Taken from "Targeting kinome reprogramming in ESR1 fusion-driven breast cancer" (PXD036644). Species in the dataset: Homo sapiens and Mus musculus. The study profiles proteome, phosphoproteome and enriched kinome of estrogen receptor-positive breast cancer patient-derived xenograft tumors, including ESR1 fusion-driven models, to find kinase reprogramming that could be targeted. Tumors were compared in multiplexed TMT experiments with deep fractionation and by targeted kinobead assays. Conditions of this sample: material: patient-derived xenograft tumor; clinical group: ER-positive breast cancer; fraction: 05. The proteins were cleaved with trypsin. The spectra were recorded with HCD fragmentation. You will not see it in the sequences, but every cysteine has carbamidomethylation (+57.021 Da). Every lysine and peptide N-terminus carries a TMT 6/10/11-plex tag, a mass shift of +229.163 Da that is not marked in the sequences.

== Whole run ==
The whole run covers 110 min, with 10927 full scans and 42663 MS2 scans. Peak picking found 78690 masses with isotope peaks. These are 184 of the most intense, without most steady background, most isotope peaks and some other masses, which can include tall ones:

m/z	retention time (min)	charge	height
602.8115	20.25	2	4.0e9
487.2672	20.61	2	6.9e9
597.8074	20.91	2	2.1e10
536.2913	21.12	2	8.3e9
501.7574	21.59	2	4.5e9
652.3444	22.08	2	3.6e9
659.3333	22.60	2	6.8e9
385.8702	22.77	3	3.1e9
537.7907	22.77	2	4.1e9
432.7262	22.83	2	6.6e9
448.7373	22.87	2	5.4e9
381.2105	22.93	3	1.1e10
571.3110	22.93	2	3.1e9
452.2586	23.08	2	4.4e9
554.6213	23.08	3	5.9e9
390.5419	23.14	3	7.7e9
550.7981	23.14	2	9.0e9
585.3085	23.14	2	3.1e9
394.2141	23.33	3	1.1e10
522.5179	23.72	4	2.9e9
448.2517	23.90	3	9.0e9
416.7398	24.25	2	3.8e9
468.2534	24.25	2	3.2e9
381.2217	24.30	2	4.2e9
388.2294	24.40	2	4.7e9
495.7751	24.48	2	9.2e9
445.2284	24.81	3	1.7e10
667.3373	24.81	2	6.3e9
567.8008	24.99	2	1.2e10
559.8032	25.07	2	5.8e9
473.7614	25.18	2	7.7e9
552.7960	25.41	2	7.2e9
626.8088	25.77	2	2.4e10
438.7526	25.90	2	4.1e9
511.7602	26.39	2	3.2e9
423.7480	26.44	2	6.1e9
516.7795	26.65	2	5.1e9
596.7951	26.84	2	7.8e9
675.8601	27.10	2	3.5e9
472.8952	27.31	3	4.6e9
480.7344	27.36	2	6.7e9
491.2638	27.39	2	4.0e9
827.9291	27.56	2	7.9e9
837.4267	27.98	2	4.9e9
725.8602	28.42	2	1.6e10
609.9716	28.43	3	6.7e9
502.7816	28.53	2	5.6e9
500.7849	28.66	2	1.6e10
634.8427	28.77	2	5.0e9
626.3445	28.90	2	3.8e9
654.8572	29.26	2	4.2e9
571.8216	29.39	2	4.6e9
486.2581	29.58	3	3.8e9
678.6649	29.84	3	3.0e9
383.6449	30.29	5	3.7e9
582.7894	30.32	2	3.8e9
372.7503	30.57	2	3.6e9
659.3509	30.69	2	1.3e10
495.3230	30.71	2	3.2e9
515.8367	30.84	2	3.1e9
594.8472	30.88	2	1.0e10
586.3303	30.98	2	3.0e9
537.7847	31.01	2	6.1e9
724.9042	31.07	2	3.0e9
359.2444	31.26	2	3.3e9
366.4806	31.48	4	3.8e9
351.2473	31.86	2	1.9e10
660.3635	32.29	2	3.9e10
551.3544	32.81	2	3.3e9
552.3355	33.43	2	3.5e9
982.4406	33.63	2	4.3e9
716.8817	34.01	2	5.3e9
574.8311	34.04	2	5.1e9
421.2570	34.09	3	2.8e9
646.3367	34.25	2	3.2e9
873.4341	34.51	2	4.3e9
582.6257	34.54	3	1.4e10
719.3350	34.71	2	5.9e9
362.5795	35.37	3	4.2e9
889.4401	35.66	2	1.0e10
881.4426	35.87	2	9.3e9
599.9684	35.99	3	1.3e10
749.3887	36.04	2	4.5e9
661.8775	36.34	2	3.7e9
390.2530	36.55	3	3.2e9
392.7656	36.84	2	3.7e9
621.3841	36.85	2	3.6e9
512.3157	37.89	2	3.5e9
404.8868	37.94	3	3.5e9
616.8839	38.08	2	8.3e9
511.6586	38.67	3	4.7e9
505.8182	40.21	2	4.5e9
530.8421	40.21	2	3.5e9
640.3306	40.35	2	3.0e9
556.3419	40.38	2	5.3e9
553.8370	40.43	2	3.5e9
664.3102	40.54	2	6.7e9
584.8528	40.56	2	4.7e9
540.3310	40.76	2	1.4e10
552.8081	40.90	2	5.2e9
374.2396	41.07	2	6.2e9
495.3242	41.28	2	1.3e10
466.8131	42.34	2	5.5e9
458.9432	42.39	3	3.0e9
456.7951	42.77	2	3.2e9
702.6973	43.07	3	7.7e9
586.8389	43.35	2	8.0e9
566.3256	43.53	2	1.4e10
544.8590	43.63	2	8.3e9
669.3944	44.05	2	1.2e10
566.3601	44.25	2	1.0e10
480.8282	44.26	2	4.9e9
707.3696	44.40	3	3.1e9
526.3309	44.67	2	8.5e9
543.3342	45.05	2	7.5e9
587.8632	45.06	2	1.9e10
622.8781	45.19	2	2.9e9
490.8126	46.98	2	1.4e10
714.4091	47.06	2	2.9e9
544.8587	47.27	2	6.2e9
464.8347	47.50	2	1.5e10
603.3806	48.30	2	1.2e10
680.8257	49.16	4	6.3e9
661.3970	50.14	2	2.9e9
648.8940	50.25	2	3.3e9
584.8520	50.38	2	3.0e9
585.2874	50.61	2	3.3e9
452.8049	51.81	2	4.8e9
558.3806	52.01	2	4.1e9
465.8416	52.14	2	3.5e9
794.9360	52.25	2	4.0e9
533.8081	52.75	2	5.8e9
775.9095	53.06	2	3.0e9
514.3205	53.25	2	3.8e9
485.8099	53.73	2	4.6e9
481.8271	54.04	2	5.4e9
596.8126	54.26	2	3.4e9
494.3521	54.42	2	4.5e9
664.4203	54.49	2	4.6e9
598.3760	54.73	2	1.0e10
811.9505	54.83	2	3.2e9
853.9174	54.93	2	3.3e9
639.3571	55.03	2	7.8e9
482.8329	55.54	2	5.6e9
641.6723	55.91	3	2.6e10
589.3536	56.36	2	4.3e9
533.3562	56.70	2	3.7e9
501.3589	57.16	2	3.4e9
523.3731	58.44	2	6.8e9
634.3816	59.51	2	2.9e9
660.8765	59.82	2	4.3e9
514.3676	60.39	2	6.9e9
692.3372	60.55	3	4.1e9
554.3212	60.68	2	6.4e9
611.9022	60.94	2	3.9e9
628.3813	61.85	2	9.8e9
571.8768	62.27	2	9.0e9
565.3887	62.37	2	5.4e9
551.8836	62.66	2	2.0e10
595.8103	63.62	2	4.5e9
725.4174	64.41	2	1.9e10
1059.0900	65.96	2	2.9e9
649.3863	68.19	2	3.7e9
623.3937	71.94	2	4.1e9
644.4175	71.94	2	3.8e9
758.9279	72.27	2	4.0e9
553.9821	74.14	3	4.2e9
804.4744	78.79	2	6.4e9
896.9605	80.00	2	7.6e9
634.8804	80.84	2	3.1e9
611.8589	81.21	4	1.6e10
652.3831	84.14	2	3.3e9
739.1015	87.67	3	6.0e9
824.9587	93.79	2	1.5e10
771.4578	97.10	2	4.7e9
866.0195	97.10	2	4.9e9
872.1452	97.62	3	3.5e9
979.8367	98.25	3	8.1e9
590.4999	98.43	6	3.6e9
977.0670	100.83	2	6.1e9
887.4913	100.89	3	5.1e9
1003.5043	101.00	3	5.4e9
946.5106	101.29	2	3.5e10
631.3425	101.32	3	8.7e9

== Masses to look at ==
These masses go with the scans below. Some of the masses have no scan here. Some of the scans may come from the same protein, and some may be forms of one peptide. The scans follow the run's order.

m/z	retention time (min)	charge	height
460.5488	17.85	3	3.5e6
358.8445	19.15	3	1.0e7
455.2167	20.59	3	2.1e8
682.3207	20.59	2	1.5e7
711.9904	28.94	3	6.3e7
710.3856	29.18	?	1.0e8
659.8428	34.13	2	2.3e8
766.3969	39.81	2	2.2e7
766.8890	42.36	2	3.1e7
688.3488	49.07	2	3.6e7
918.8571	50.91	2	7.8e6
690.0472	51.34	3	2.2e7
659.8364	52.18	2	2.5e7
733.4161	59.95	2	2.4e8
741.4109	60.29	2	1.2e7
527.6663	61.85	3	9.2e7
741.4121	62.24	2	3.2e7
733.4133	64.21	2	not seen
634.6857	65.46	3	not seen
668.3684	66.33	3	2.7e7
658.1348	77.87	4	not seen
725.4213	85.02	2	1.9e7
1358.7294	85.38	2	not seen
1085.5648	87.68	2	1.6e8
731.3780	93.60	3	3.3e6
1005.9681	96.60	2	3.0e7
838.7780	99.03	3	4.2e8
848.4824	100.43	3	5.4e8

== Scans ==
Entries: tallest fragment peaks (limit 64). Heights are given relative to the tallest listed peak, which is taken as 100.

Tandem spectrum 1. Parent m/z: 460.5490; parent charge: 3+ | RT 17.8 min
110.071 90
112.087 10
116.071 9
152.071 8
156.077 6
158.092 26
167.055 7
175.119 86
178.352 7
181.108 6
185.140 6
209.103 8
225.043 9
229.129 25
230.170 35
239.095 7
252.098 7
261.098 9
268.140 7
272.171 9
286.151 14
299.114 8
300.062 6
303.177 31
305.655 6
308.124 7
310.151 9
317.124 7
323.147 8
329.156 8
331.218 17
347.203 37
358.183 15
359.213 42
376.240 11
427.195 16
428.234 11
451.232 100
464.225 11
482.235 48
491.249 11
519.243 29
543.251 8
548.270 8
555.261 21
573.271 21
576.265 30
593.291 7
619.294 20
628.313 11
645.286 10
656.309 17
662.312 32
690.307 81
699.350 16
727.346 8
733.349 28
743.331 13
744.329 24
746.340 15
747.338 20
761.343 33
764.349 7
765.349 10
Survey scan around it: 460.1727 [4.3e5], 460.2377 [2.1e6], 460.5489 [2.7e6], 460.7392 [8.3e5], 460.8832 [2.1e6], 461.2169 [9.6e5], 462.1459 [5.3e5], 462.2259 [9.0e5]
Peptide call: not identified

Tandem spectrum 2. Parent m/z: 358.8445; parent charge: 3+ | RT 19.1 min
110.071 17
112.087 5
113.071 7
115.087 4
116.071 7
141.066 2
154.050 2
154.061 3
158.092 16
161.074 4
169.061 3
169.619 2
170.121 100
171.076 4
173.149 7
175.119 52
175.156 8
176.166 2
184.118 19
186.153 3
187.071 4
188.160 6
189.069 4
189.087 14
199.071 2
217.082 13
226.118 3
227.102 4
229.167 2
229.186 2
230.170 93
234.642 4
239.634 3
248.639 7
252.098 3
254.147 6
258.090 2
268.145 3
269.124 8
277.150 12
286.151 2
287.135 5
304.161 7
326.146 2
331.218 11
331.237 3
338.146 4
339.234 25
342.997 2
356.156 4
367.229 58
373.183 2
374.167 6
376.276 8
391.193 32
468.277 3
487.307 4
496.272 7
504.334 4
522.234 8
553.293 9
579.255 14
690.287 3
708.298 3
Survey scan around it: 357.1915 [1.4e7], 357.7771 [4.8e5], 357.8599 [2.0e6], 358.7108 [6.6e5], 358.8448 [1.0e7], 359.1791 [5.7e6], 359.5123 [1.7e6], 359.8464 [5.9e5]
Peptide call: HEGMSER 0.99
Source protein: RILP-like protein 1 (RILPL1, Q5EBL4)
Peak annotations: 230.170: whole tag, 367.229: b1, 175.119: y1, 391.193: y3, 339.234: a1, 184.118: b1^2, 110.071: imm(H), 158.092: y1-NH3, 579.255: y5, 189.087: internal-SE-CO, 217.082: internal-SE, 277.150: b3^2, 553.293: b3, 522.234: y4, 248.639: b2^2, 304.161: y2, 496.272: b2, 374.167: y3-NH3, 287.135: y2-NH3, 112.087: imm(R-NH3), 161.074: internal-GM-CO, 189.069: internal-GM, 187.071: internal-EG, 268.145: b3-H2O^2, 690.287: y6-H2O, 708.298: y6, 468.277: a2, 169.061: internal-EG-H2O, 239.634: b2-H2O^2, 199.071: internal-SE-H2O, 373.183: y3-H2O, 286.151: y2-H2O

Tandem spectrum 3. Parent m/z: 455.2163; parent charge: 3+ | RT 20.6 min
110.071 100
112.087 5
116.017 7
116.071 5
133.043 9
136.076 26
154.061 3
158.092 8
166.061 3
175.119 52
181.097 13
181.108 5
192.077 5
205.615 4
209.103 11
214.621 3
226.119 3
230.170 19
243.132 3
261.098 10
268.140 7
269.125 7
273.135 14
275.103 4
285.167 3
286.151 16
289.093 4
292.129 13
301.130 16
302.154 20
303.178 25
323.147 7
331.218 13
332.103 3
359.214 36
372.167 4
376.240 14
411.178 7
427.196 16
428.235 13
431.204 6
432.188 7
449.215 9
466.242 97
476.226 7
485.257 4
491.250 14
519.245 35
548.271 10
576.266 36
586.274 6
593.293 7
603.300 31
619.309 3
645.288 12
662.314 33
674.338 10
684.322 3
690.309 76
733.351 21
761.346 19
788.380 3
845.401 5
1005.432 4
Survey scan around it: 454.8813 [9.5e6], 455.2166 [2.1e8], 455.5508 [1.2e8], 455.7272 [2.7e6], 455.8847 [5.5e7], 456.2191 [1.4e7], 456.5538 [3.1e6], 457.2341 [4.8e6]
Peptide call: ECGNAHYQR 0.99
Source protein: Peptidyl-prolyl cis-trans isomerase FKBP8 (FKBP8, Q14318)
Peak annotations: 110.071: imm(H), 466.242: y3, 690.309: b4, 175.119: y1, 359.214: b1, 576.266: b3, 519.245: b2, 662.314: a4, 603.300: y4, 136.076: imm(Y), 303.178: y2, 733.351: a5, 302.154: y4^2, 230.170: whole tag, 761.346: b5, 286.151: y2-NH3, 301.130: internal-HY, 491.250: a2, 273.135: internal-HY-CO, 331.218: a1, 292.129: internal-YQ, 209.103: internal-AH, 674.338: y5, 548.271: a3, 133.043: imm(C(cam)), 449.215: precursor-H2O^3, 158.092: y1-NH3, 323.147: internal-NAH, 586.274: y4-NH3, 181.108: internal-AH-CO, 845.401: y7, 112.087: imm(R-NH3), 1005.432: y8, 372.167: internal-AHY, 332.103: internal-CGN, 788.380: y6, 285.167: y2-H2O

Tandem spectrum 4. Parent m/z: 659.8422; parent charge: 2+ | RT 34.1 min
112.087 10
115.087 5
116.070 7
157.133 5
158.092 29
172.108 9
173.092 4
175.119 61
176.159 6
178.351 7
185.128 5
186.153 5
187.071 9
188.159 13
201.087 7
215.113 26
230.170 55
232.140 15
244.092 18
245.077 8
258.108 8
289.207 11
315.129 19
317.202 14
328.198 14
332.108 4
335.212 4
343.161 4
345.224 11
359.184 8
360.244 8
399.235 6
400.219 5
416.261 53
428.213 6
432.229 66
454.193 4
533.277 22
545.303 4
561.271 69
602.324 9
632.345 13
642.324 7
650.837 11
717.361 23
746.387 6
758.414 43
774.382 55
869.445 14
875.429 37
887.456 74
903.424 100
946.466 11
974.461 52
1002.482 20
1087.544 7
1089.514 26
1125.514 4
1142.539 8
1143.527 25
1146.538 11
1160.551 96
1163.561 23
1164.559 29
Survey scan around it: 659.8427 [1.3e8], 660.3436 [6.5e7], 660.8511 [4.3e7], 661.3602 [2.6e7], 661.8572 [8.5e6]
Peptide call: SDEVGGEALGR 0.99
Source protein: Hemoglobin subunit beta-1 (Hbb-b1, P02088, Mus musculus) (or a close relative)
Peak annotations: 903.424: b7, 887.456: y9, 561.271: b3, 432.229: b2, 175.119: y1, 230.170: whole tag, 774.382: b6, 416.261: y4, 974.461: b8, 758.414: y8, 875.429: a7, 158.092: y1-NH3, 215.113: y2-NH3, 717.361: b5, 533.277: a3, 1002.482: y10, 315.129: internal-GGEA, 244.092: internal-GGE, 232.140: y2, 328.198: y3-NH3, 317.202: b1, 869.445: y9-H2O, 289.207: a1, 946.466: a8, 345.224: y3, 650.837: precursor-H2O^2, 112.087: imm(R-NH3), 187.071: internal-GE, 602.324: y6, 258.108: internal-GEA, 245.077: internal-DE, 642.324: b4-H2O, 201.087: internal-EA, 1087.544: b9, 399.235: y4-NH3, 746.387: a6, 157.133: internal-AL-CO, 185.128: internal-AL, 545.303: y5, 173.092: internal-EA-CO, 343.161: internal-EVGG

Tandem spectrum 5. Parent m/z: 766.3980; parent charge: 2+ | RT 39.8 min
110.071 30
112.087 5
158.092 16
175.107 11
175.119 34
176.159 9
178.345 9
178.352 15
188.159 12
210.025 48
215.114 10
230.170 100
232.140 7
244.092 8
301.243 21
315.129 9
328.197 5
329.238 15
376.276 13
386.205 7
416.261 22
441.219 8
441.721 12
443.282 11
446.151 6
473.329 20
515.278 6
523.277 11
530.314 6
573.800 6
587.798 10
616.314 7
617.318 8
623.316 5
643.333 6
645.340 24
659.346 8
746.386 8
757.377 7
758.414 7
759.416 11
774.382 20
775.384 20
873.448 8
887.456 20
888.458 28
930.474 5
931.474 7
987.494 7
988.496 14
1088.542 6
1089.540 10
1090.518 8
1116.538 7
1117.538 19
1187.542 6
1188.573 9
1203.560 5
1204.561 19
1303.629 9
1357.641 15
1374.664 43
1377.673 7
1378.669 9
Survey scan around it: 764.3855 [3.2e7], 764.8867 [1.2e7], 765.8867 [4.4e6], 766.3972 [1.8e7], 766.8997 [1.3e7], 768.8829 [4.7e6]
Compared with scan 4, this peptide measures about 213.11 Da heavier. Recurring here: that scan's y1, y2, y4, y8 and y9. Moved by the same mass: that scan's b1 to 530.314 (b3 here), b2 to 645.340 (b4 here), b3 to 774.382 (b5 here), b5 to 930.474 (b7 here), b6 to 987.494 (b8 here).
Peptide call: VNSDEVGGEALGR 0.99
Source protein: Hemoglobin subunit beta-1 (Hbb-b1, P02088, Mus musculus) (or a close relative)
Peak annotations: 230.170: whole tag, 175.119: y1, 645.340: b4, 416.261: y4, 301.243: a1, 774.382: b5, 887.456: y9, 158.092: y1-NH3, 329.238: b1, 443.282: b2, 215.114: y2-NH3, 315.129: internal-GGEA, 873.448: b6, 659.346: y7, 746.386: a5, 244.092: internal-GGE, 987.494: b8, 758.414: y8, 1116.538: b9, 232.140: y2, 530.314: b3, 446.151: internal-NSDE, 1088.542: a9, 328.197: y3-NH3, 1203.560: y12, 930.474: b7, 112.087: imm(R-NH3)

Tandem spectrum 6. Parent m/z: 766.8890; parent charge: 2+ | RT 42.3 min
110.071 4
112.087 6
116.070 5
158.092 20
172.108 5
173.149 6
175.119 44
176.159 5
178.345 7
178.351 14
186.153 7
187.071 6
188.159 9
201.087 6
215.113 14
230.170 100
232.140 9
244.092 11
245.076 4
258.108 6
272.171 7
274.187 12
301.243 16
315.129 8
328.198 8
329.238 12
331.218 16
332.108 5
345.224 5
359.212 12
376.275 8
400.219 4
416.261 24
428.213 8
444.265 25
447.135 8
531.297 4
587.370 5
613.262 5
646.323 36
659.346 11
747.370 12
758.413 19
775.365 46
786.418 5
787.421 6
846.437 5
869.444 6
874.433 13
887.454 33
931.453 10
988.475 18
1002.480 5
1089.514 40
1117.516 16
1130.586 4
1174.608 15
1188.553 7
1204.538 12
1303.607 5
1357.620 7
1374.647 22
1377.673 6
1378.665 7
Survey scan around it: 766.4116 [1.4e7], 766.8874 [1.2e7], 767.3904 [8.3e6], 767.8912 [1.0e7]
Against scan 5, this peptide measures about 0.98 Da heavier. Shared peaks include that scan's b1, y1, y2, y4, y7, y8 and y9. Shifted by that mass: that scan's b2 to 444.265, b3 to 531.297, b4 to 646.323, b5 to 775.365, b6 to 874.433.
Peptide call: VN(+0.98)SDEVGGEALGR 0.99
Source protein: Hemoglobin subunit beta-1 (Hbb-b1, P02088, Mus musculus) (or a close relative)
Peak annotations: 230.170: whole tag, 775.365: b5, 175.119: y1, 1089.514: y11, 646.323: b4, 887.454: y9, 444.265: b2, 416.261: y4, 158.092: y1-NH3, 758.413: y8, 988.475: b8, 301.243: a1, 1117.516: b9, 215.113: y2-NH3, 874.433: b6, 1204.538: y12, 747.370: a5, 329.238: b1, 244.092: internal-GGE, 659.346: y7, 931.453: b7, 232.140: y2, 315.129: internal-GGEA, 447.135: internal-N(+0.98)SDE, 328.198: y3-NH3, 1188.553: b10, 112.087: imm(R-NH3), 258.108: internal-GEA, 187.071: internal-GE, 869.444: y9-H2O, 201.087: internal-EA, 846.437: a6, 345.224: y3, 1002.480: y10, 332.108: internal-SDE, 531.297: b3, 245.076: internal-DE

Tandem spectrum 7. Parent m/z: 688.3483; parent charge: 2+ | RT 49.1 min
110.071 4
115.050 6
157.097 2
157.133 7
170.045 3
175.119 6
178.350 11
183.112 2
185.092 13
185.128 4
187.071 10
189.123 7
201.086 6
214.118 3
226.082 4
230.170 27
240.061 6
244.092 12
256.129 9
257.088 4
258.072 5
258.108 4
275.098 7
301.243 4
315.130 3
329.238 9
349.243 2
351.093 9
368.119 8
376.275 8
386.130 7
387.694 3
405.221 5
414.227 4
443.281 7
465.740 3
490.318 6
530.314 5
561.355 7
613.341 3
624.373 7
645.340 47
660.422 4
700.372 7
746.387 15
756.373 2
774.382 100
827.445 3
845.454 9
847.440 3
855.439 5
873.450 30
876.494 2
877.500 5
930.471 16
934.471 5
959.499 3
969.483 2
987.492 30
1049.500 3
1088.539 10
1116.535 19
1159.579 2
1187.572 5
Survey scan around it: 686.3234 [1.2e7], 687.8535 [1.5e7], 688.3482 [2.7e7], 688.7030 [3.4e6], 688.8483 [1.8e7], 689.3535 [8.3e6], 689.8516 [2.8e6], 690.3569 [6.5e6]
Compared with scan 5, this peptide measures about 156.10 Da lighter. The peaks in common include that scan's b2, b3, b4, b5, b6, b7, b8 and b9.
Peptide call: VNSDEVGGEALG 0.99
Source protein: Hemoglobin subunit beta-1 (Hbb-b1, P02088, Mus musculus) (or a close relative)
Peak annotations: 774.382: b5, 645.340: b4, 987.492: b8, 873.450: b6, 230.170: whole tag, 1116.535: b9, 930.471: b7, 746.387: a5, 244.092: internal-GGE, 187.071: internal-GE, 1088.539: a9, 845.454: a6, 329.238: b1, 443.281: b2, 189.123: y2, 157.133: internal-AL-CO, 115.050: internal-GG, 201.086: internal-EA, 530.314: b3, 1187.572: b10, 855.439: b6-H2O, 185.128: internal-AL, 226.082: internal-GGE-H2O, 258.108: internal-GEA, 301.243: a1, 315.130: internal-GGEA, 959.499: a8, 214.118: internal-VGG, 756.373: b5-H2O, 969.483: b8-H2O, 1159.579: a10, 157.097: internal-VG

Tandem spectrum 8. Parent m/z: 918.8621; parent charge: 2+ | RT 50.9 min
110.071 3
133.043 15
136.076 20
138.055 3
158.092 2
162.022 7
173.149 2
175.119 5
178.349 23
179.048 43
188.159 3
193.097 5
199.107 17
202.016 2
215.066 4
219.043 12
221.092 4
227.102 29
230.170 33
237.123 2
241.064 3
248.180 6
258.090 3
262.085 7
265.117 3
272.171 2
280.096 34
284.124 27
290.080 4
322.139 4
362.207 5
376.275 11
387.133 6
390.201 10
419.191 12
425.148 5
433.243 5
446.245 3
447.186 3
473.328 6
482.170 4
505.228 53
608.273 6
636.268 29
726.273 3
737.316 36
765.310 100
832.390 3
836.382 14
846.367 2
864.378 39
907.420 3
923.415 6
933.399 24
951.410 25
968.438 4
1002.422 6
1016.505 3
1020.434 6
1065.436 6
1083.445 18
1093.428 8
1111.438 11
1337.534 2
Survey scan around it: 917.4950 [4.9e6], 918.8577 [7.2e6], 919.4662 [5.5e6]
Peptide call: CDMEVSCPEGYTC 0.99
Source protein: Progranulin (Grn, P28798, Mus musculus)
Peak annotations: 765.310: b4, 505.228: b2, 179.048: y1, 864.378: b5, 737.316: a4, 280.096: y2, 230.170: whole tag, 227.102: internal-PE, 636.268: b3, 284.124: internal-PEG, 951.410: b6, 933.399: b6-H2O, 136.076: imm(Y), 1083.445: a7, 199.107: internal-PE-CO, 133.043: imm(C(cam)), 836.382: a5, 1111.438: b7, 390.201: b1, 1093.428: b7-H2O, 262.085: y2-H2O, 608.273: a3, 923.415: a6, 387.133: internal-CPE, 362.207: a1, 425.148: y3-H2O, 193.097: internal-GY-CO, 482.170: y4-H2O, 322.139: internal-GYT, 221.092: internal-GY, 447.186: internal-PEGY, 726.273: y6, 265.117: internal-YT, 258.090: internal-CP, 846.367: b5-H2O, 1337.534: b9, 237.123: internal-YT-CO

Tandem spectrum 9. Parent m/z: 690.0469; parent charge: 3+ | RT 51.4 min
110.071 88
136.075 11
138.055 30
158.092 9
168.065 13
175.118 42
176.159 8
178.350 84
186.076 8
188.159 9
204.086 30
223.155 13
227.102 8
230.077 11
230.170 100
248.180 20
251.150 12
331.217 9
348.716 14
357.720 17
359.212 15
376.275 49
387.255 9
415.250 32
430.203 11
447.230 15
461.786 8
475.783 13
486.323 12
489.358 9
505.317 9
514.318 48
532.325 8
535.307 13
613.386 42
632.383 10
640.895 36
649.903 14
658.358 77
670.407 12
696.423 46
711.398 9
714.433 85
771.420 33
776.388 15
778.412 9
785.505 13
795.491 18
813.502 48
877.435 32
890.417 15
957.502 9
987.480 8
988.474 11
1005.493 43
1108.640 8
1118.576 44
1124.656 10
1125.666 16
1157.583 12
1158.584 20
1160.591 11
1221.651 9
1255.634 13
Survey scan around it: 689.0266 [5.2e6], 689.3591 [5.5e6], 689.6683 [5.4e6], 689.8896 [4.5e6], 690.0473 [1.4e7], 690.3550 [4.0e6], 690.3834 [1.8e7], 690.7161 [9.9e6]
Peptide call: GQVVTVHLQTSLENGTR 0.99
Source protein: Peptidyl-prolyl cis-trans isomerase FKBP8 (FKBP8, Q14318)
Peak annotations: 230.170: whole tag, 110.071: imm(H), 714.433: b5, 514.318: b3, 813.502: b6, 696.423: b5-H2O, 1118.576: y10, 1005.493: y9, 175.118: y1, 613.386: b4, 415.250: b2, 877.435: y8, 795.491: b6-H2O, 776.388: y7, 447.230: y4, 1255.634: y11, 785.505: a6, 475.783: b7^2, 223.155: internal-HL-CO, 251.150: internal-HL, 486.323: a3, 430.203: y4-NH3, 988.474: y9-NH3, 158.092: y1-NH3, 387.255: a2, 987.480: y9-H2O, 532.325: b8^2

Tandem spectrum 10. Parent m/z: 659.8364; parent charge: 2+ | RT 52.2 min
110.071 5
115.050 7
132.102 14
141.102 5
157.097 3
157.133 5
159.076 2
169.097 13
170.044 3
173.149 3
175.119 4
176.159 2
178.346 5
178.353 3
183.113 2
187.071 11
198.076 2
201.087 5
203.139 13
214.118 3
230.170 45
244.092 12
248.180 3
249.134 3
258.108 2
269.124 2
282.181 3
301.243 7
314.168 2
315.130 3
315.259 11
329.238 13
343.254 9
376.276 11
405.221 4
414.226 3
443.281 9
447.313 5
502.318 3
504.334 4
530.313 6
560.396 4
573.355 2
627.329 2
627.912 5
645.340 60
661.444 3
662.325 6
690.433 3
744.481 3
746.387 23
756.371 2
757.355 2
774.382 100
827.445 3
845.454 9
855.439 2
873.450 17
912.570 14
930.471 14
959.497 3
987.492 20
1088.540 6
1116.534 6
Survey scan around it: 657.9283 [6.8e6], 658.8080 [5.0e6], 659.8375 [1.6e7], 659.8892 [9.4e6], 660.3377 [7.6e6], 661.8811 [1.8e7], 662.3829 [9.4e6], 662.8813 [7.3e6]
Against scan 7, the neutral mass is about 57.02 Da lighter. The peaks in common include that scan's b2, b3, b4, b5, b6, b7, b8 and b9. Moved by the same mass: scan 7's y2 to 132.102 (y1 here).
Peptide call: VNSDEVGGEAL 0.99
Source protein: Hemoglobin subunit beta-1 (Hbb-b1, P02088, Mus musculus) (or a close relative)
Peak annotations: 774.382: b5, 645.340: b4, 230.170: whole tag, 746.387: a5, 987.492: b8, 873.450: b6, 930.471: b7, 132.102: y1, 203.139: y2, 329.238: b1, 244.092: internal-GGE, 187.071: internal-GE, 443.281: b2, 845.454: a6, 301.243: a1, 115.050: internal-GG, 530.313: b3, 1116.534: b9, 1088.540: a9, 201.087: internal-EA, 502.318: a3, 959.497: a8, 157.097: internal-VG, 315.130: internal-GGEA, 214.118: internal-VGG, 756.371: b5-H2O, 314.168: y3-H2O, 159.076: internal-GE-CO, 258.108: internal-GEA, 855.439: b6-H2O, 757.355: b5-NH3, 627.329: b4-H2O

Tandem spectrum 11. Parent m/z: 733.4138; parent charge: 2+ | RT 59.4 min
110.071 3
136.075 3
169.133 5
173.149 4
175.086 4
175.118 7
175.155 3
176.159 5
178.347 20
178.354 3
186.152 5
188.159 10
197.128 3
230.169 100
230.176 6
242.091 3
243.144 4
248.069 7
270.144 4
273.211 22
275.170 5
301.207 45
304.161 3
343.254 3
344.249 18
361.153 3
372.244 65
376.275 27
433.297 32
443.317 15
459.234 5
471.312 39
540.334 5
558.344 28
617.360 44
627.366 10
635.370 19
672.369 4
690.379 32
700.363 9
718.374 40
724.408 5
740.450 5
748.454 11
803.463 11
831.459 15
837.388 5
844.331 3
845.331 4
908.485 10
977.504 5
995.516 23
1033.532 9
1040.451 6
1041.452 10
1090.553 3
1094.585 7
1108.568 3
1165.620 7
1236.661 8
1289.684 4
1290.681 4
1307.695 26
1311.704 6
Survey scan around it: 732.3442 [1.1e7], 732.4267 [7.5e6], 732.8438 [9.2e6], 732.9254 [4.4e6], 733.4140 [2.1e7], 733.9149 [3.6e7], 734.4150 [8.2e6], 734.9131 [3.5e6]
Peptide call: AAVSCLW(+15.99)GK 0.90
Source protein: Hemoglobin subunit beta-1 (Hbb-b1, P02088, Mus musculus) (or a close relative)
Peak annotations: 230.169: whole tag, 372.244: b2, 301.207: b1, 617.360: y3-H2O, 718.374: b5, 471.312: b3, 433.297: y2, 690.379: a5, 558.344: b4, 376.275: y1, 995.516: y6, 273.211: a1, 635.370: y3, 344.249: a2, 831.459: b6, 443.317: a3, 803.463: a6, 748.454: y4, 908.485: y5, 700.363: b5-H2O, 1033.532: b7, 1094.585: y7, 1165.620: y8, 248.069: internal-SC, 540.334: b4-H2O, 724.408: precursor-H2O^2, 977.504: y6-H2O, 1090.553: b8, 361.153: internal-SCL

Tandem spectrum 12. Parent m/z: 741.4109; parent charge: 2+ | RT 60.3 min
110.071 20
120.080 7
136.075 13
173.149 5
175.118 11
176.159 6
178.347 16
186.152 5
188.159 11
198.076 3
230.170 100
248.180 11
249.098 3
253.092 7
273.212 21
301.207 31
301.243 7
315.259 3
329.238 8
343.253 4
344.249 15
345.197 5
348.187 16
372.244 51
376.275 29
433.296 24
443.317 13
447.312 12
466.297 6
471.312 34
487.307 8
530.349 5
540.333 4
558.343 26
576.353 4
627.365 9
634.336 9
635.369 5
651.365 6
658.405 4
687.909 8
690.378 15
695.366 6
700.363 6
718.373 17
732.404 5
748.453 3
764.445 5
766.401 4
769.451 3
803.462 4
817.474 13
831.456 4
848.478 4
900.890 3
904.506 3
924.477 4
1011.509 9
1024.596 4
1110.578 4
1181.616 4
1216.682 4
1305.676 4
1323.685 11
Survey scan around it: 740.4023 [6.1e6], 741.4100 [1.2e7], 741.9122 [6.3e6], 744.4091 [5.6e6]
Relative to scan 11, this peptide measures about 15.99 Da heavier. Recurring here: scan 11's b1, b2, b3, b4, b5, b6, y1 and y2. Moved by the same mass: scan 11's y3 to 651.365, y4 to 764.445, y5 to 924.477, y6 to 1011.509, y7 to 1110.578.
Peptide call: AAVSCLW(+31.99)GK 0.90
Source protein: Hemoglobin subunit beta-1 (Hbb-b1, P02088, Mus musculus) (or a close relative)
Peak annotations: 230.170: whole tag, 372.244: b2, 471.312: b3, 301.207: b1, 376.275: y1, 558.343: b4, 433.296: y2, 273.212: a1, 718.373: b5, 690.378: a5, 344.249: a2, 443.317: a3, 1011.509: y6, 634.336: y3-NH3, 651.365: y3, 700.363: b5-H2O, 732.404: precursor-H2O^2, 764.445: y4, 530.349: a4, 831.456: b6, 540.333: b4-H2O, 1110.578: y7, 1181.616: y8, 924.477: y5, 803.462: a6

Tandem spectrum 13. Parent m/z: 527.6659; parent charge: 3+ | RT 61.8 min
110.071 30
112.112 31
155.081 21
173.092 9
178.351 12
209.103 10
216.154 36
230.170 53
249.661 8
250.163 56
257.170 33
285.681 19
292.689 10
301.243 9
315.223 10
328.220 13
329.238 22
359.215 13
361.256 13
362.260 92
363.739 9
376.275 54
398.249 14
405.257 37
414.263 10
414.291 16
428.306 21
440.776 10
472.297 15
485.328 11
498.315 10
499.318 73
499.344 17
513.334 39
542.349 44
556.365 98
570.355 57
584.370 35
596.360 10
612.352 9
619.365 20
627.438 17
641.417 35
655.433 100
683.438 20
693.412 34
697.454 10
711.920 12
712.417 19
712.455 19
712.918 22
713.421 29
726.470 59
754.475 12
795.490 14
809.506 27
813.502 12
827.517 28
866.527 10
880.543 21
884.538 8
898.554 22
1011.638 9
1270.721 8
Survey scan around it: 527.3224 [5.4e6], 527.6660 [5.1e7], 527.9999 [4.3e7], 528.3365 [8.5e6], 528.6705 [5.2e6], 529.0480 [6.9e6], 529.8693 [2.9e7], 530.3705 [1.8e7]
Peptide call: VVAGVATALGHK 0.99
Source protein: a variant or close relative of Hemoglobin subunit beta-1 (Hbb-b1, P02088, Mus musculus)
Peak annotations: 655.433: b5, 556.365: b4, 726.470: b6, 570.355: y3, 376.275: y1, 230.170: whole tag, 513.334: y2, 257.170: y2^2, 110.071: imm(H), 827.517: b7, 809.506: b7-H2O, 898.554: b8, 329.238: b1, 155.081: internal-AT-H2O, 428.306: b2, 880.543: b8-H2O, 683.438: y4, 285.681: y3^2, 627.438: a5, 499.344: b3, 754.475: y5, 301.243: a1, 173.092: internal-AT, 1011.638: b9

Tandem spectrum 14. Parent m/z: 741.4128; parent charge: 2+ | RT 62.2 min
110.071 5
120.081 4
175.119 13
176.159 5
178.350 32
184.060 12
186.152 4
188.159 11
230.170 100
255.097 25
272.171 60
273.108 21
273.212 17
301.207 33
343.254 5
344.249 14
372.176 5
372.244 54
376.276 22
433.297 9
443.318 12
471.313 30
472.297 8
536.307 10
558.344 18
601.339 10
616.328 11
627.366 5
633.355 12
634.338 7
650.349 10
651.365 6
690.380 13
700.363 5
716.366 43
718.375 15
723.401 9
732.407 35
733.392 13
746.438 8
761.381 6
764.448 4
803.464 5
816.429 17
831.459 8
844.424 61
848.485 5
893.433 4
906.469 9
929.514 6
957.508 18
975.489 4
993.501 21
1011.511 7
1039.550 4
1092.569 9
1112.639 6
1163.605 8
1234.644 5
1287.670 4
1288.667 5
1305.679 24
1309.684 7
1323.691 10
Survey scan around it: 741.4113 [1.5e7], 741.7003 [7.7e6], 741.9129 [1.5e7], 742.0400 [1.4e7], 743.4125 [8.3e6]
The same precursor as scan 12, but 2 min later. Shared peaks include that scan's b4, b5, b6, y1, y2, y3, y4 and y6.
Peptide call: AAVSCLW(+31.99)GK 0.90
Source protein: Hemoglobin subunit beta-1 (Hbb-b1, P02088, Mus musculus) (or a close relative)
Peak annotations: 230.170: whole tag, 372.244: b2, 732.407: precursor-H2O^2, 301.207: b1, 471.313: b3, 376.276: y1, 993.501: y6-H2O, 558.344: b4, 273.212: a1, 718.375: b5, 344.249: a2, 690.380: a5, 443.318: a3, 633.355: y3-H2O, 1092.569: y7-H2O, 433.297: y2, 746.438: y4-H2O, 1163.605: y8-H2O, 831.459: b6, 1011.511: y6, 634.338: y3-NH3, 651.365: y3, 803.464: a6, 700.363: b5-H2O, 764.448: y4

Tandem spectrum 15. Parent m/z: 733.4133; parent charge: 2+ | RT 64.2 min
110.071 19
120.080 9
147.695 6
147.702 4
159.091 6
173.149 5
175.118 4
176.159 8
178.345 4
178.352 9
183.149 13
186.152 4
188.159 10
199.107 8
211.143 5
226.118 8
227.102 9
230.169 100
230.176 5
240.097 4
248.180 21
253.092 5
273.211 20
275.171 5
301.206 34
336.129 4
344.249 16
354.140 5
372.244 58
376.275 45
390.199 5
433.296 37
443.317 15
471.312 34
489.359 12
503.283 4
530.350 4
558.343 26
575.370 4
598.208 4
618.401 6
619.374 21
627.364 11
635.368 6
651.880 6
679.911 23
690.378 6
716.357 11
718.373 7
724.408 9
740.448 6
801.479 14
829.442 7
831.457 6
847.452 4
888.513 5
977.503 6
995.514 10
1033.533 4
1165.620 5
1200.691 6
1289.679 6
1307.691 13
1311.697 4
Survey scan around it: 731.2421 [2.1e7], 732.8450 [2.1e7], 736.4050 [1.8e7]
The same precursor as scan 11, but 5 min later. Recurring here: that scan's b5, b6, b7, y1, y2, y3, y6 and y8.
Peptide call: AAVSCLW(+15.99)GK 0.70 / something unlisted 0.30
Source protein: Hemoglobin subunit beta-1 (Hbb-b1, P02088, Mus musculus) (or a close relative), if the peptide is right
Peak annotations: 230.169: whole tag, 372.244: b2, 376.275: y1, 433.296: y2, 301.206: b1, 471.312: b3, 558.343: b4, 273.211: a1, 344.249: a2, 443.317: a3, 995.514: y6, 724.408: precursor-H2O^2, 718.373: b5, 635.368: y3, 159.091: imm(W), 977.503: y6-H2O, 690.378: a5, 831.457: b6, 1165.620: y8, 530.350: a4, 1033.533: b7

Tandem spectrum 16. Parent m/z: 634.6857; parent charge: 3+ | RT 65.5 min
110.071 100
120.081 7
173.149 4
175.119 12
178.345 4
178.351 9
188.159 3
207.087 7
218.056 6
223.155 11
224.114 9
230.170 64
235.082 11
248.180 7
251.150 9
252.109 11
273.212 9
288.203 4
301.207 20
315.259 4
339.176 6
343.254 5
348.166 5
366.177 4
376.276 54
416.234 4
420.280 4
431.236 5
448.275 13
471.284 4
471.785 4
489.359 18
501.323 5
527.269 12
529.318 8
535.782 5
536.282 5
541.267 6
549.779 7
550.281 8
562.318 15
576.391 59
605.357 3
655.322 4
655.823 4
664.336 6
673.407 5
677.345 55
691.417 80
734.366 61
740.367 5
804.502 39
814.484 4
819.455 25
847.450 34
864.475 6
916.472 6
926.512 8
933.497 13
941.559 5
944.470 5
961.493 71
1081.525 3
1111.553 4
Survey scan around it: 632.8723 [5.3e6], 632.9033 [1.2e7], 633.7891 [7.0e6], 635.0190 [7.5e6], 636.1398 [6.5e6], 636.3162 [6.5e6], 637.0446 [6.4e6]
Peptide call: AFNDGLNHLDSLK 0.99
Source protein: Hemoglobin subunit beta-1 (Hbb-b1, P02088, Mus musculus) (or a close relative)
Peak annotations: 110.071: imm(H), 691.417: y4, 961.493: b7, 230.170: whole tag, 734.366: b5, 576.391: y3, 677.345: b4, 376.276: y1, 804.502: y5, 847.450: b6, 819.455: a6, 301.207: b1, 489.359: y2, 562.318: b3, 448.275: b2, 933.497: a7, 223.155: internal-HL-CO, 252.109: internal-NH, 273.212: a1, 224.114: internal-NH-CO, 251.150: internal-HL, 550.281: b8^2 M+1, 549.779: b8^2, 120.081: imm(F), 541.267: b8-NH3^2, 673.407: y4-H2O, 944.470: b7-NH3, 941.559: y6, 471.785: y6^2 M+1, 655.823: b10-NH3^2 M+1, 655.322: b10-NH3^2, 471.284: y6^2, 420.280: a2, 366.177: internal-HLD, 1081.525: b8-NH3

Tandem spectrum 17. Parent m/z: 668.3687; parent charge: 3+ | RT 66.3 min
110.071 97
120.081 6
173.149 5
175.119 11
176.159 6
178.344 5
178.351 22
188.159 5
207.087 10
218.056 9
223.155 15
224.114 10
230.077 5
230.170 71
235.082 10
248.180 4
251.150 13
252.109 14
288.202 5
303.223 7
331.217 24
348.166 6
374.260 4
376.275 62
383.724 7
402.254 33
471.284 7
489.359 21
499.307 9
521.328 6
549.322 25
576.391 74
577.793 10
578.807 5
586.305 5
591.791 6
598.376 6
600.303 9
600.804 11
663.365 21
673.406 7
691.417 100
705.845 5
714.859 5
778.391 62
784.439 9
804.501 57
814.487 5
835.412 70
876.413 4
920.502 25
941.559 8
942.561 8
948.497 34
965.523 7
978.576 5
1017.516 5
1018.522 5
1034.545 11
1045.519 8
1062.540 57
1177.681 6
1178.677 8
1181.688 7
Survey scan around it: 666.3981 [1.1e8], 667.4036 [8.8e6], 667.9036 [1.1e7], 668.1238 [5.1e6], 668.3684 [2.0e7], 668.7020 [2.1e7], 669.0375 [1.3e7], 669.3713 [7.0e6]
Relative to scan 16, the neutral mass is about 101.05 Da heavier. The peaks in common include that scan's y1, y2, y3, y4, y5, y6 and y6^2. Moved by the same mass: scan 16's b1 to 402.254 (b2 here), b2 to 549.322 (b3 here), b3 to 663.365 (b4 here), b4 to 778.391 (b5 here), b5 to 835.412 (b6 here).
Peptide call: TAFNDGLNHLDSLK 0.99
Source protein: Hemoglobin subunit beta-1 (Hbb-b1, P02088, Mus musculus) (or a close relative)
Peak annotations: 691.417: y4, 110.071: imm(H), 576.391: y3, 230.170: whole tag, 835.412: b6, 376.275: y1, 778.391: b5, 804.501: y5, 1062.540: b8, 948.497: b7, 402.254: b2, 549.322: b3, 920.502: a7, 331.217: b1, 489.359: y2, 663.365: b4, 223.155: internal-HL-CO, 252.109: internal-NH, 251.150: internal-HL, 600.804: b9^2 M+1, 1034.545: a8, 224.114: internal-NH-CO, 600.303: b9^2, 1045.519: b8-NH3, 942.561: y6 M+1, 941.559: y6, 673.406: y4-H2O, 471.284: y6^2, 303.223: a1, 521.328: a3, 591.791: b9-NH3^2, 120.081: imm(F), 705.845: b11-NH3^2, 230.077: internal-ND, 374.260: a2

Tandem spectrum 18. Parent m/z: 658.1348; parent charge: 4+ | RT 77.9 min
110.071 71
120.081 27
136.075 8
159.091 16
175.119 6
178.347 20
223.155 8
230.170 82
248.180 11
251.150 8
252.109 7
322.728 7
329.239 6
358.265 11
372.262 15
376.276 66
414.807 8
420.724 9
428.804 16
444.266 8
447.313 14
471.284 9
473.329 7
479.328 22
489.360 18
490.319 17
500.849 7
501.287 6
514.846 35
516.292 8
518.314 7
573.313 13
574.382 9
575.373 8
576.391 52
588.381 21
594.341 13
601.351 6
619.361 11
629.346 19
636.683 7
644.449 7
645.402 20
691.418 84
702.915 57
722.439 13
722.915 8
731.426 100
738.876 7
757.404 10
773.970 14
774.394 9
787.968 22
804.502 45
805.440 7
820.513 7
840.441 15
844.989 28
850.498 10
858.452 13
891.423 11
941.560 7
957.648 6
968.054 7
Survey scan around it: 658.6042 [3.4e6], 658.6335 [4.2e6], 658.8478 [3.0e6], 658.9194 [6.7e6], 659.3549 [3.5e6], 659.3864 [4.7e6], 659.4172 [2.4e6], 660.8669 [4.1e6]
Peptide call: unidentified

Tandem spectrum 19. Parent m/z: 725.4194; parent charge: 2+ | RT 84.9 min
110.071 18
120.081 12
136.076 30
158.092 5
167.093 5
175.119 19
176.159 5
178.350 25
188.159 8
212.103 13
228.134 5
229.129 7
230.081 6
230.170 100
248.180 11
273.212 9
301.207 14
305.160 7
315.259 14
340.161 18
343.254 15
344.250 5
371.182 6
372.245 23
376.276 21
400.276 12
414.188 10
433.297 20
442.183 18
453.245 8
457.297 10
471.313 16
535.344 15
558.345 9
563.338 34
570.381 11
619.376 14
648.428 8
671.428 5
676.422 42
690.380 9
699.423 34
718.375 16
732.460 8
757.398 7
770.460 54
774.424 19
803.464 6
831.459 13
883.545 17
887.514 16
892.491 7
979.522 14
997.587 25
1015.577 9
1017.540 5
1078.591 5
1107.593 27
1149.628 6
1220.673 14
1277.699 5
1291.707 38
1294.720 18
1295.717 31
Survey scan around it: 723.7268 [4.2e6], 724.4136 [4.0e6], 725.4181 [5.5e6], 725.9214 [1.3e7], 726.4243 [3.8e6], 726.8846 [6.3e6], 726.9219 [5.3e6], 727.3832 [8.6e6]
Compared with scan 11, this peptide measures about 15.99 Da lighter. Recurring here: that scan's b1, b2, b3, b4, b5, b6, y1 and y2. Shifted by that mass: that scan's b7 to 1017.540, y3 to 619.376, y4 to 732.460, y5 to 892.491, y6 to 979.522.
Peptide call: AAVSCLWGK 0.99
Source protein: Hemoglobin subunit beta-1 (Hbb-b1, P02088, Mus musculus) (or a close relative)
Peak annotations: 230.170: whole tag, 372.245: b2, 376.276: y1, 433.297: y2, 718.375: b5, 471.313: b3, 619.376: y3, 979.522: y6, 301.207: b1, 831.459: b6, 273.212: a1, 558.345: b4, 690.380: a5, 732.460: y4, 892.491: y5, 1149.628: y8, 803.464: a6, 1017.540: b7, 344.250: a2, 1078.591: y7

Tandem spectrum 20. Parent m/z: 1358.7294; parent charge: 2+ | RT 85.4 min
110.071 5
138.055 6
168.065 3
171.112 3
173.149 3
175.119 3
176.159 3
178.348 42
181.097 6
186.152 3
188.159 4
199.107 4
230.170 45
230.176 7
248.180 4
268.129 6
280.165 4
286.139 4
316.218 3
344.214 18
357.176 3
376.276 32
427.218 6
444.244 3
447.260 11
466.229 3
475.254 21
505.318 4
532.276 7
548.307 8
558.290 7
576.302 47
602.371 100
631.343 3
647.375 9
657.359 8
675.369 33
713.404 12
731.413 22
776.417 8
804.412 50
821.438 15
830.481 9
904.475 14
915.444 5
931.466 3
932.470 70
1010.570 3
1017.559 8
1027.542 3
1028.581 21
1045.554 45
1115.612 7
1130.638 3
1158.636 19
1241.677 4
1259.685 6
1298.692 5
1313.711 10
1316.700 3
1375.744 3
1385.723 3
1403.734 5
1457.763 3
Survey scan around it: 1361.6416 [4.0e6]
Peptide call: NMTVEQLLTGSPTSPTVEPEK 0.99
Source protein: (E3-independent) E2 ubiquitin-conjugating enzyme (UBE2O, Q9C0C9)
Peak annotations: 602.371: y3, 932.470: b6, 804.412: b5, 576.302: b3, 230.170: whole tag, 1045.554: b7, 675.369: b4, 376.276: y1, 731.413: y4, 1028.581: y7, 475.254: b2, 1158.636: b8, 344.214: b1, 904.475: a6, 713.404: y4-H2O, 447.260: a2, 1313.711: y10, 830.481: y5, 647.375: a4, 1017.559: a7, 776.417: a5, 548.307: a3, 657.359: y10^2, 1115.612: y8, 558.290: b3-H2O, 181.097: internal-PT-H2O, 268.129: internal-SPT-H2O, 1259.685: b9, 427.218: internal-PTVE, 1403.734: b11, 1298.692: b10-H2O, 915.444: b6-NH3, 505.318: y2, 199.107: internal-PT, 1241.677: b9-H2O, 286.139: internal-SPT, 316.218: a1, 1375.744: a11, 1010.570: y7-H2O, 1385.723: b11-H2O, 357.176: internal-VEQ, 1130.638: a8, 1316.700: b10, 1457.763: y12, 171.112: internal-PT-CO, 1027.542: b7-H2O

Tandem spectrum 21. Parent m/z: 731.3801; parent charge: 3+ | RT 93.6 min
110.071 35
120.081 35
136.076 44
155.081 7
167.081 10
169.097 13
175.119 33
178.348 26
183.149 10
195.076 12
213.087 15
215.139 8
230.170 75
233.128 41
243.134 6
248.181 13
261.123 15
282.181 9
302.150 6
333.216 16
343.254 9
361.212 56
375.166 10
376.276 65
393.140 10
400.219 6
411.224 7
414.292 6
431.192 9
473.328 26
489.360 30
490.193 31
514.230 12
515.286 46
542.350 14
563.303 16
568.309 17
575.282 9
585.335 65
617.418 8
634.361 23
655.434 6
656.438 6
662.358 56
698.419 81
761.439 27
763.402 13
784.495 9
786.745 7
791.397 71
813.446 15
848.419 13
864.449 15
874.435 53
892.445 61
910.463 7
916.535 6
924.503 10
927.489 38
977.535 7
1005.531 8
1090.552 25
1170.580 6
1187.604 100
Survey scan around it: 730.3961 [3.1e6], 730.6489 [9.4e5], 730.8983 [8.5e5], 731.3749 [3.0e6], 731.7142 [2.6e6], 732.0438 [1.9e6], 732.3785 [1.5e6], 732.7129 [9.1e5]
Peptide call: MPGFETIPYNDLPALER 0.99
Source protein: Ornithine aminotransferase, mitochondrial (Oat, P29758, Mus musculus)
Peak annotations: 1187.604: y10, 698.419: y6, 230.170: whole tag, 791.397: b5, 585.335: y5, 892.445: b6, 361.212: b1, 662.358: b4, 874.435: b6-H2O, 515.286: b3, 136.076: imm(Y), 233.128: internal-PY-CO, 927.489: y8, 120.081: imm(F), 175.119: y1, 490.193: internal-PYND, 1090.552: y9, 634.361: a4, 568.309: y5-NH3, 333.216: a1, 864.449: a6, 813.446: y7, 261.123: internal-PY, 169.097: internal-PA, 763.402: a5, 375.166: internal-PYN, 393.140: internal-YND, 282.181: internal-LPA, 431.192: internal-PGFE, 1005.531: b7, 215.139: internal-TI, 977.535: a7, 155.081: internal-PG, 910.463: y8-NH3, 411.224: internal-PALE, 1170.580: y10-NH3, 243.134: internal-LE, 302.150: internal-PGF, 400.219: y3-NH3

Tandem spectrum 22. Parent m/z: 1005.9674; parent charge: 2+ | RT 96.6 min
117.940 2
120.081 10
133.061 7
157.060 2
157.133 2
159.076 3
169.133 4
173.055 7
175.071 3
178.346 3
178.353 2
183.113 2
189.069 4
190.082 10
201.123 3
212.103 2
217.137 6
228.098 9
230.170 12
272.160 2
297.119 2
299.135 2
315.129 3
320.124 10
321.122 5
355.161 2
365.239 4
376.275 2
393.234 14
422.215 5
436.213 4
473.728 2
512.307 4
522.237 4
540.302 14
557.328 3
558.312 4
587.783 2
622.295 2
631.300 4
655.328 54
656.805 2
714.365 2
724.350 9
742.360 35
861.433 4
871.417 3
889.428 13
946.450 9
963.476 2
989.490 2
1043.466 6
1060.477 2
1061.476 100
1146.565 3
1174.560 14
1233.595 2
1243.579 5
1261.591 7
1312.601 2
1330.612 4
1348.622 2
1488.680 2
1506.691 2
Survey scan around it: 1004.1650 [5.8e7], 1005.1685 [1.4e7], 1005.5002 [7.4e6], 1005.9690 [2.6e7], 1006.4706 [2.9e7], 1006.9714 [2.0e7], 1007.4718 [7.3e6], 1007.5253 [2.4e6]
Peptide call: YFDSFGDLSSASAIMGN 0.99
Source protein: Hemoglobin subunit beta-1 (Hbb-b1, P02088, Mus musculus) (or a close relative)
Peak annotations: 1061.476: b7, 655.328: b3, 742.360: b4, 1174.560: b8, 540.302: b2, 393.234: b1, 889.428: b5, 230.170: whole tag, 190.082: y2, 320.124: internal-FGD, 120.081: imm(F), 724.350: b4-H2O, 946.450: b6, 1261.591: b9, 173.055: y2-NH3, 133.061: y1, 1043.466: b7-H2O, 321.122: y3, 1243.579: b9-H2O, 1330.612: b10-H2O, 365.239: a1, 861.433: a5, 189.069: internal-MG, 512.307: a2, 159.076: internal-SA, 201.123: internal-LS, 871.417: b5-H2O, 175.071: internal-SS, 1146.565: a8, 272.160: internal-SAI, 1348.622: b10, 1233.595: a9, 1488.680: b12-H2O, 1506.691: b12, 714.365: a4, 183.113: internal-LS-H2O, 157.060: internal-SS-H2O

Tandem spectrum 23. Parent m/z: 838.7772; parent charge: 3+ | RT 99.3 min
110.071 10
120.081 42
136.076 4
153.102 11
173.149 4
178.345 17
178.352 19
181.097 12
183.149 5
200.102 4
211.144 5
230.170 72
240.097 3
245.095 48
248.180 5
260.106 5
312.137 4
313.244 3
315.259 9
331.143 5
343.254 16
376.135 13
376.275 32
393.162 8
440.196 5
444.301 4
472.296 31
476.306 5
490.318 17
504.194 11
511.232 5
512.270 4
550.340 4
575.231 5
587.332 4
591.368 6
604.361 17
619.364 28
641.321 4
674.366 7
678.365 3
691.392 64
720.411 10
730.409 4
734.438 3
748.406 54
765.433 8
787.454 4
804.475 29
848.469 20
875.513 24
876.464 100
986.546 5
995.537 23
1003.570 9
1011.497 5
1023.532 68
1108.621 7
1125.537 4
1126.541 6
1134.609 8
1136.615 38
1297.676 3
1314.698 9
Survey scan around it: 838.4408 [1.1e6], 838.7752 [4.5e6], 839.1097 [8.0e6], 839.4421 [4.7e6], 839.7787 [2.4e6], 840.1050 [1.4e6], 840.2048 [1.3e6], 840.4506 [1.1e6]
Peptide call: IEFEQFLPM(+15.99)MQAISNNK 0.90 / IEFEQFLPMM(+15.99)QAISNNK 0.05
The fragments leave the site open.
Source protein: Myosin light chain 1/3, skeletal muscle isoform (MYL1, P05976)
Peak annotations for the first candidate: 876.464: b5, 230.170: whole tag, 1023.532: b6, 691.392: y4, 748.406: b4, 245.095: internal-PM(+15.99), 120.081: imm(F), 1136.615: b7, 376.275: y1, 472.296: b2, 804.475: y5, 619.364: b3, 875.513: y6, 995.537: a6, 848.469: a5, 604.361: y3, 490.318: y2, 343.254: b1, 376.135: internal-PM(+15.99)M, 504.194: internal-PM(+15.99)MQ, 720.411: a4, 1314.698: y10-CH4SO, 315.259: a1, 1003.570: y7, 1134.609: y8, 1108.621: a7, 674.366: y4-NH3, 591.368: a3, 331.143: internal-MQA, 986.546: y7-NH3, 575.231: internal-PM(+15.99)MQA, 260.106: internal-MQ, 183.149: internal-LP-CO, 211.144: internal-LP, 444.301: a2, 787.454: y5-NH3, 200.102: internal-QA, 641.321: y9^2, 587.332: y3-NH3

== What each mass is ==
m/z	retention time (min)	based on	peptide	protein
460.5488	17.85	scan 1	unknown	-
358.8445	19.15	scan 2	HEGMSER	RILPL1
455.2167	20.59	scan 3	ECGNAHYQR	FKBP8
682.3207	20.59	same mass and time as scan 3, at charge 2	ECGNAHYQR	FKBP8
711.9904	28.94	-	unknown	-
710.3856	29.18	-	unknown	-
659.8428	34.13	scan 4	SDEVGGEALGR	Hbb-b1 (or a close relative)
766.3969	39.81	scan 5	VNSDEVGGEALGR	Hbb-b1 (or a close relative)
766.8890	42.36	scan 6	VN(+0.98)SDEVGGEALGR	Hbb-b1 (or a close relative)
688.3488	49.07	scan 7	VNSDEVGGEALG	Hbb-b1 (or a close relative)
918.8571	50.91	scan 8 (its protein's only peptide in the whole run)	CDMEVSCPEGYTC	Grn (rests on one peptide)
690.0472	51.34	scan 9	GQVVTVHLQTSLENGTR	FKBP8
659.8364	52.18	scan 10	VNSDEVGGEAL	Hbb-b1 (or a close relative)
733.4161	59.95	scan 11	AAVSCLW(+15.99)GK	Hbb-b1 (or a close relative)
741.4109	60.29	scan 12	AAVSCLW(+31.99)GK	Hbb-b1 (or a close relative)
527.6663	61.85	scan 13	VVAGVATALGHK	a variant or close relative of Hbb-b1
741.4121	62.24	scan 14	AAVSCLW(+31.99)GK	Hbb-b1 (or a close relative)
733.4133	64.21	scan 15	AAVSCLW(+15.99)GK (uncertain)	Hbb-b1 (or a close relative), if the peptide is right
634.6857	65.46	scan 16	AFNDGLNHLDSLK	Hbb-b1 (or a close relative)
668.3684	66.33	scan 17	TAFNDGLNHLDSLK	Hbb-b1 (or a close relative)
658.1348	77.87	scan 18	unknown	-
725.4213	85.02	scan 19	AAVSCLWGK	Hbb-b1 (or a close relative)
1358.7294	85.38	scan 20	NMTVEQLLTGSPTSPTVEPEK	UBE2O
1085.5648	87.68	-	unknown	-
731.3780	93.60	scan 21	MPGFETIPYNDLPALER	Oat
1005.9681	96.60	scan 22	YFDSFGDLSSASAIMGN	Hbb-b1 (or a close relative)
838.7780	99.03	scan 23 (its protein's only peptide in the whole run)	IEFEQFLPM(+15.99)MQAISNNK (site uncertain)	MYL1 (rests on one peptide)
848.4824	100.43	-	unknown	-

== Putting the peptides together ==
- Scans 3 and 9: 2 peptides of Peptidyl-prolyl cis-trans isomerase FKBP8 (FKBP8, Q14318). These scans cover residues 120-136 and 226-234 of its 412 residues.
- Scans 4, 5, 6, 7, 10, 11, 12, 13, 14, 16, 17, 19 and 22: 9 peptides of Hemoglobin subunit beta-1 (Hbb-b1, P02088, Mus musculus) or of its close relatives. Scan 15 may belong here too.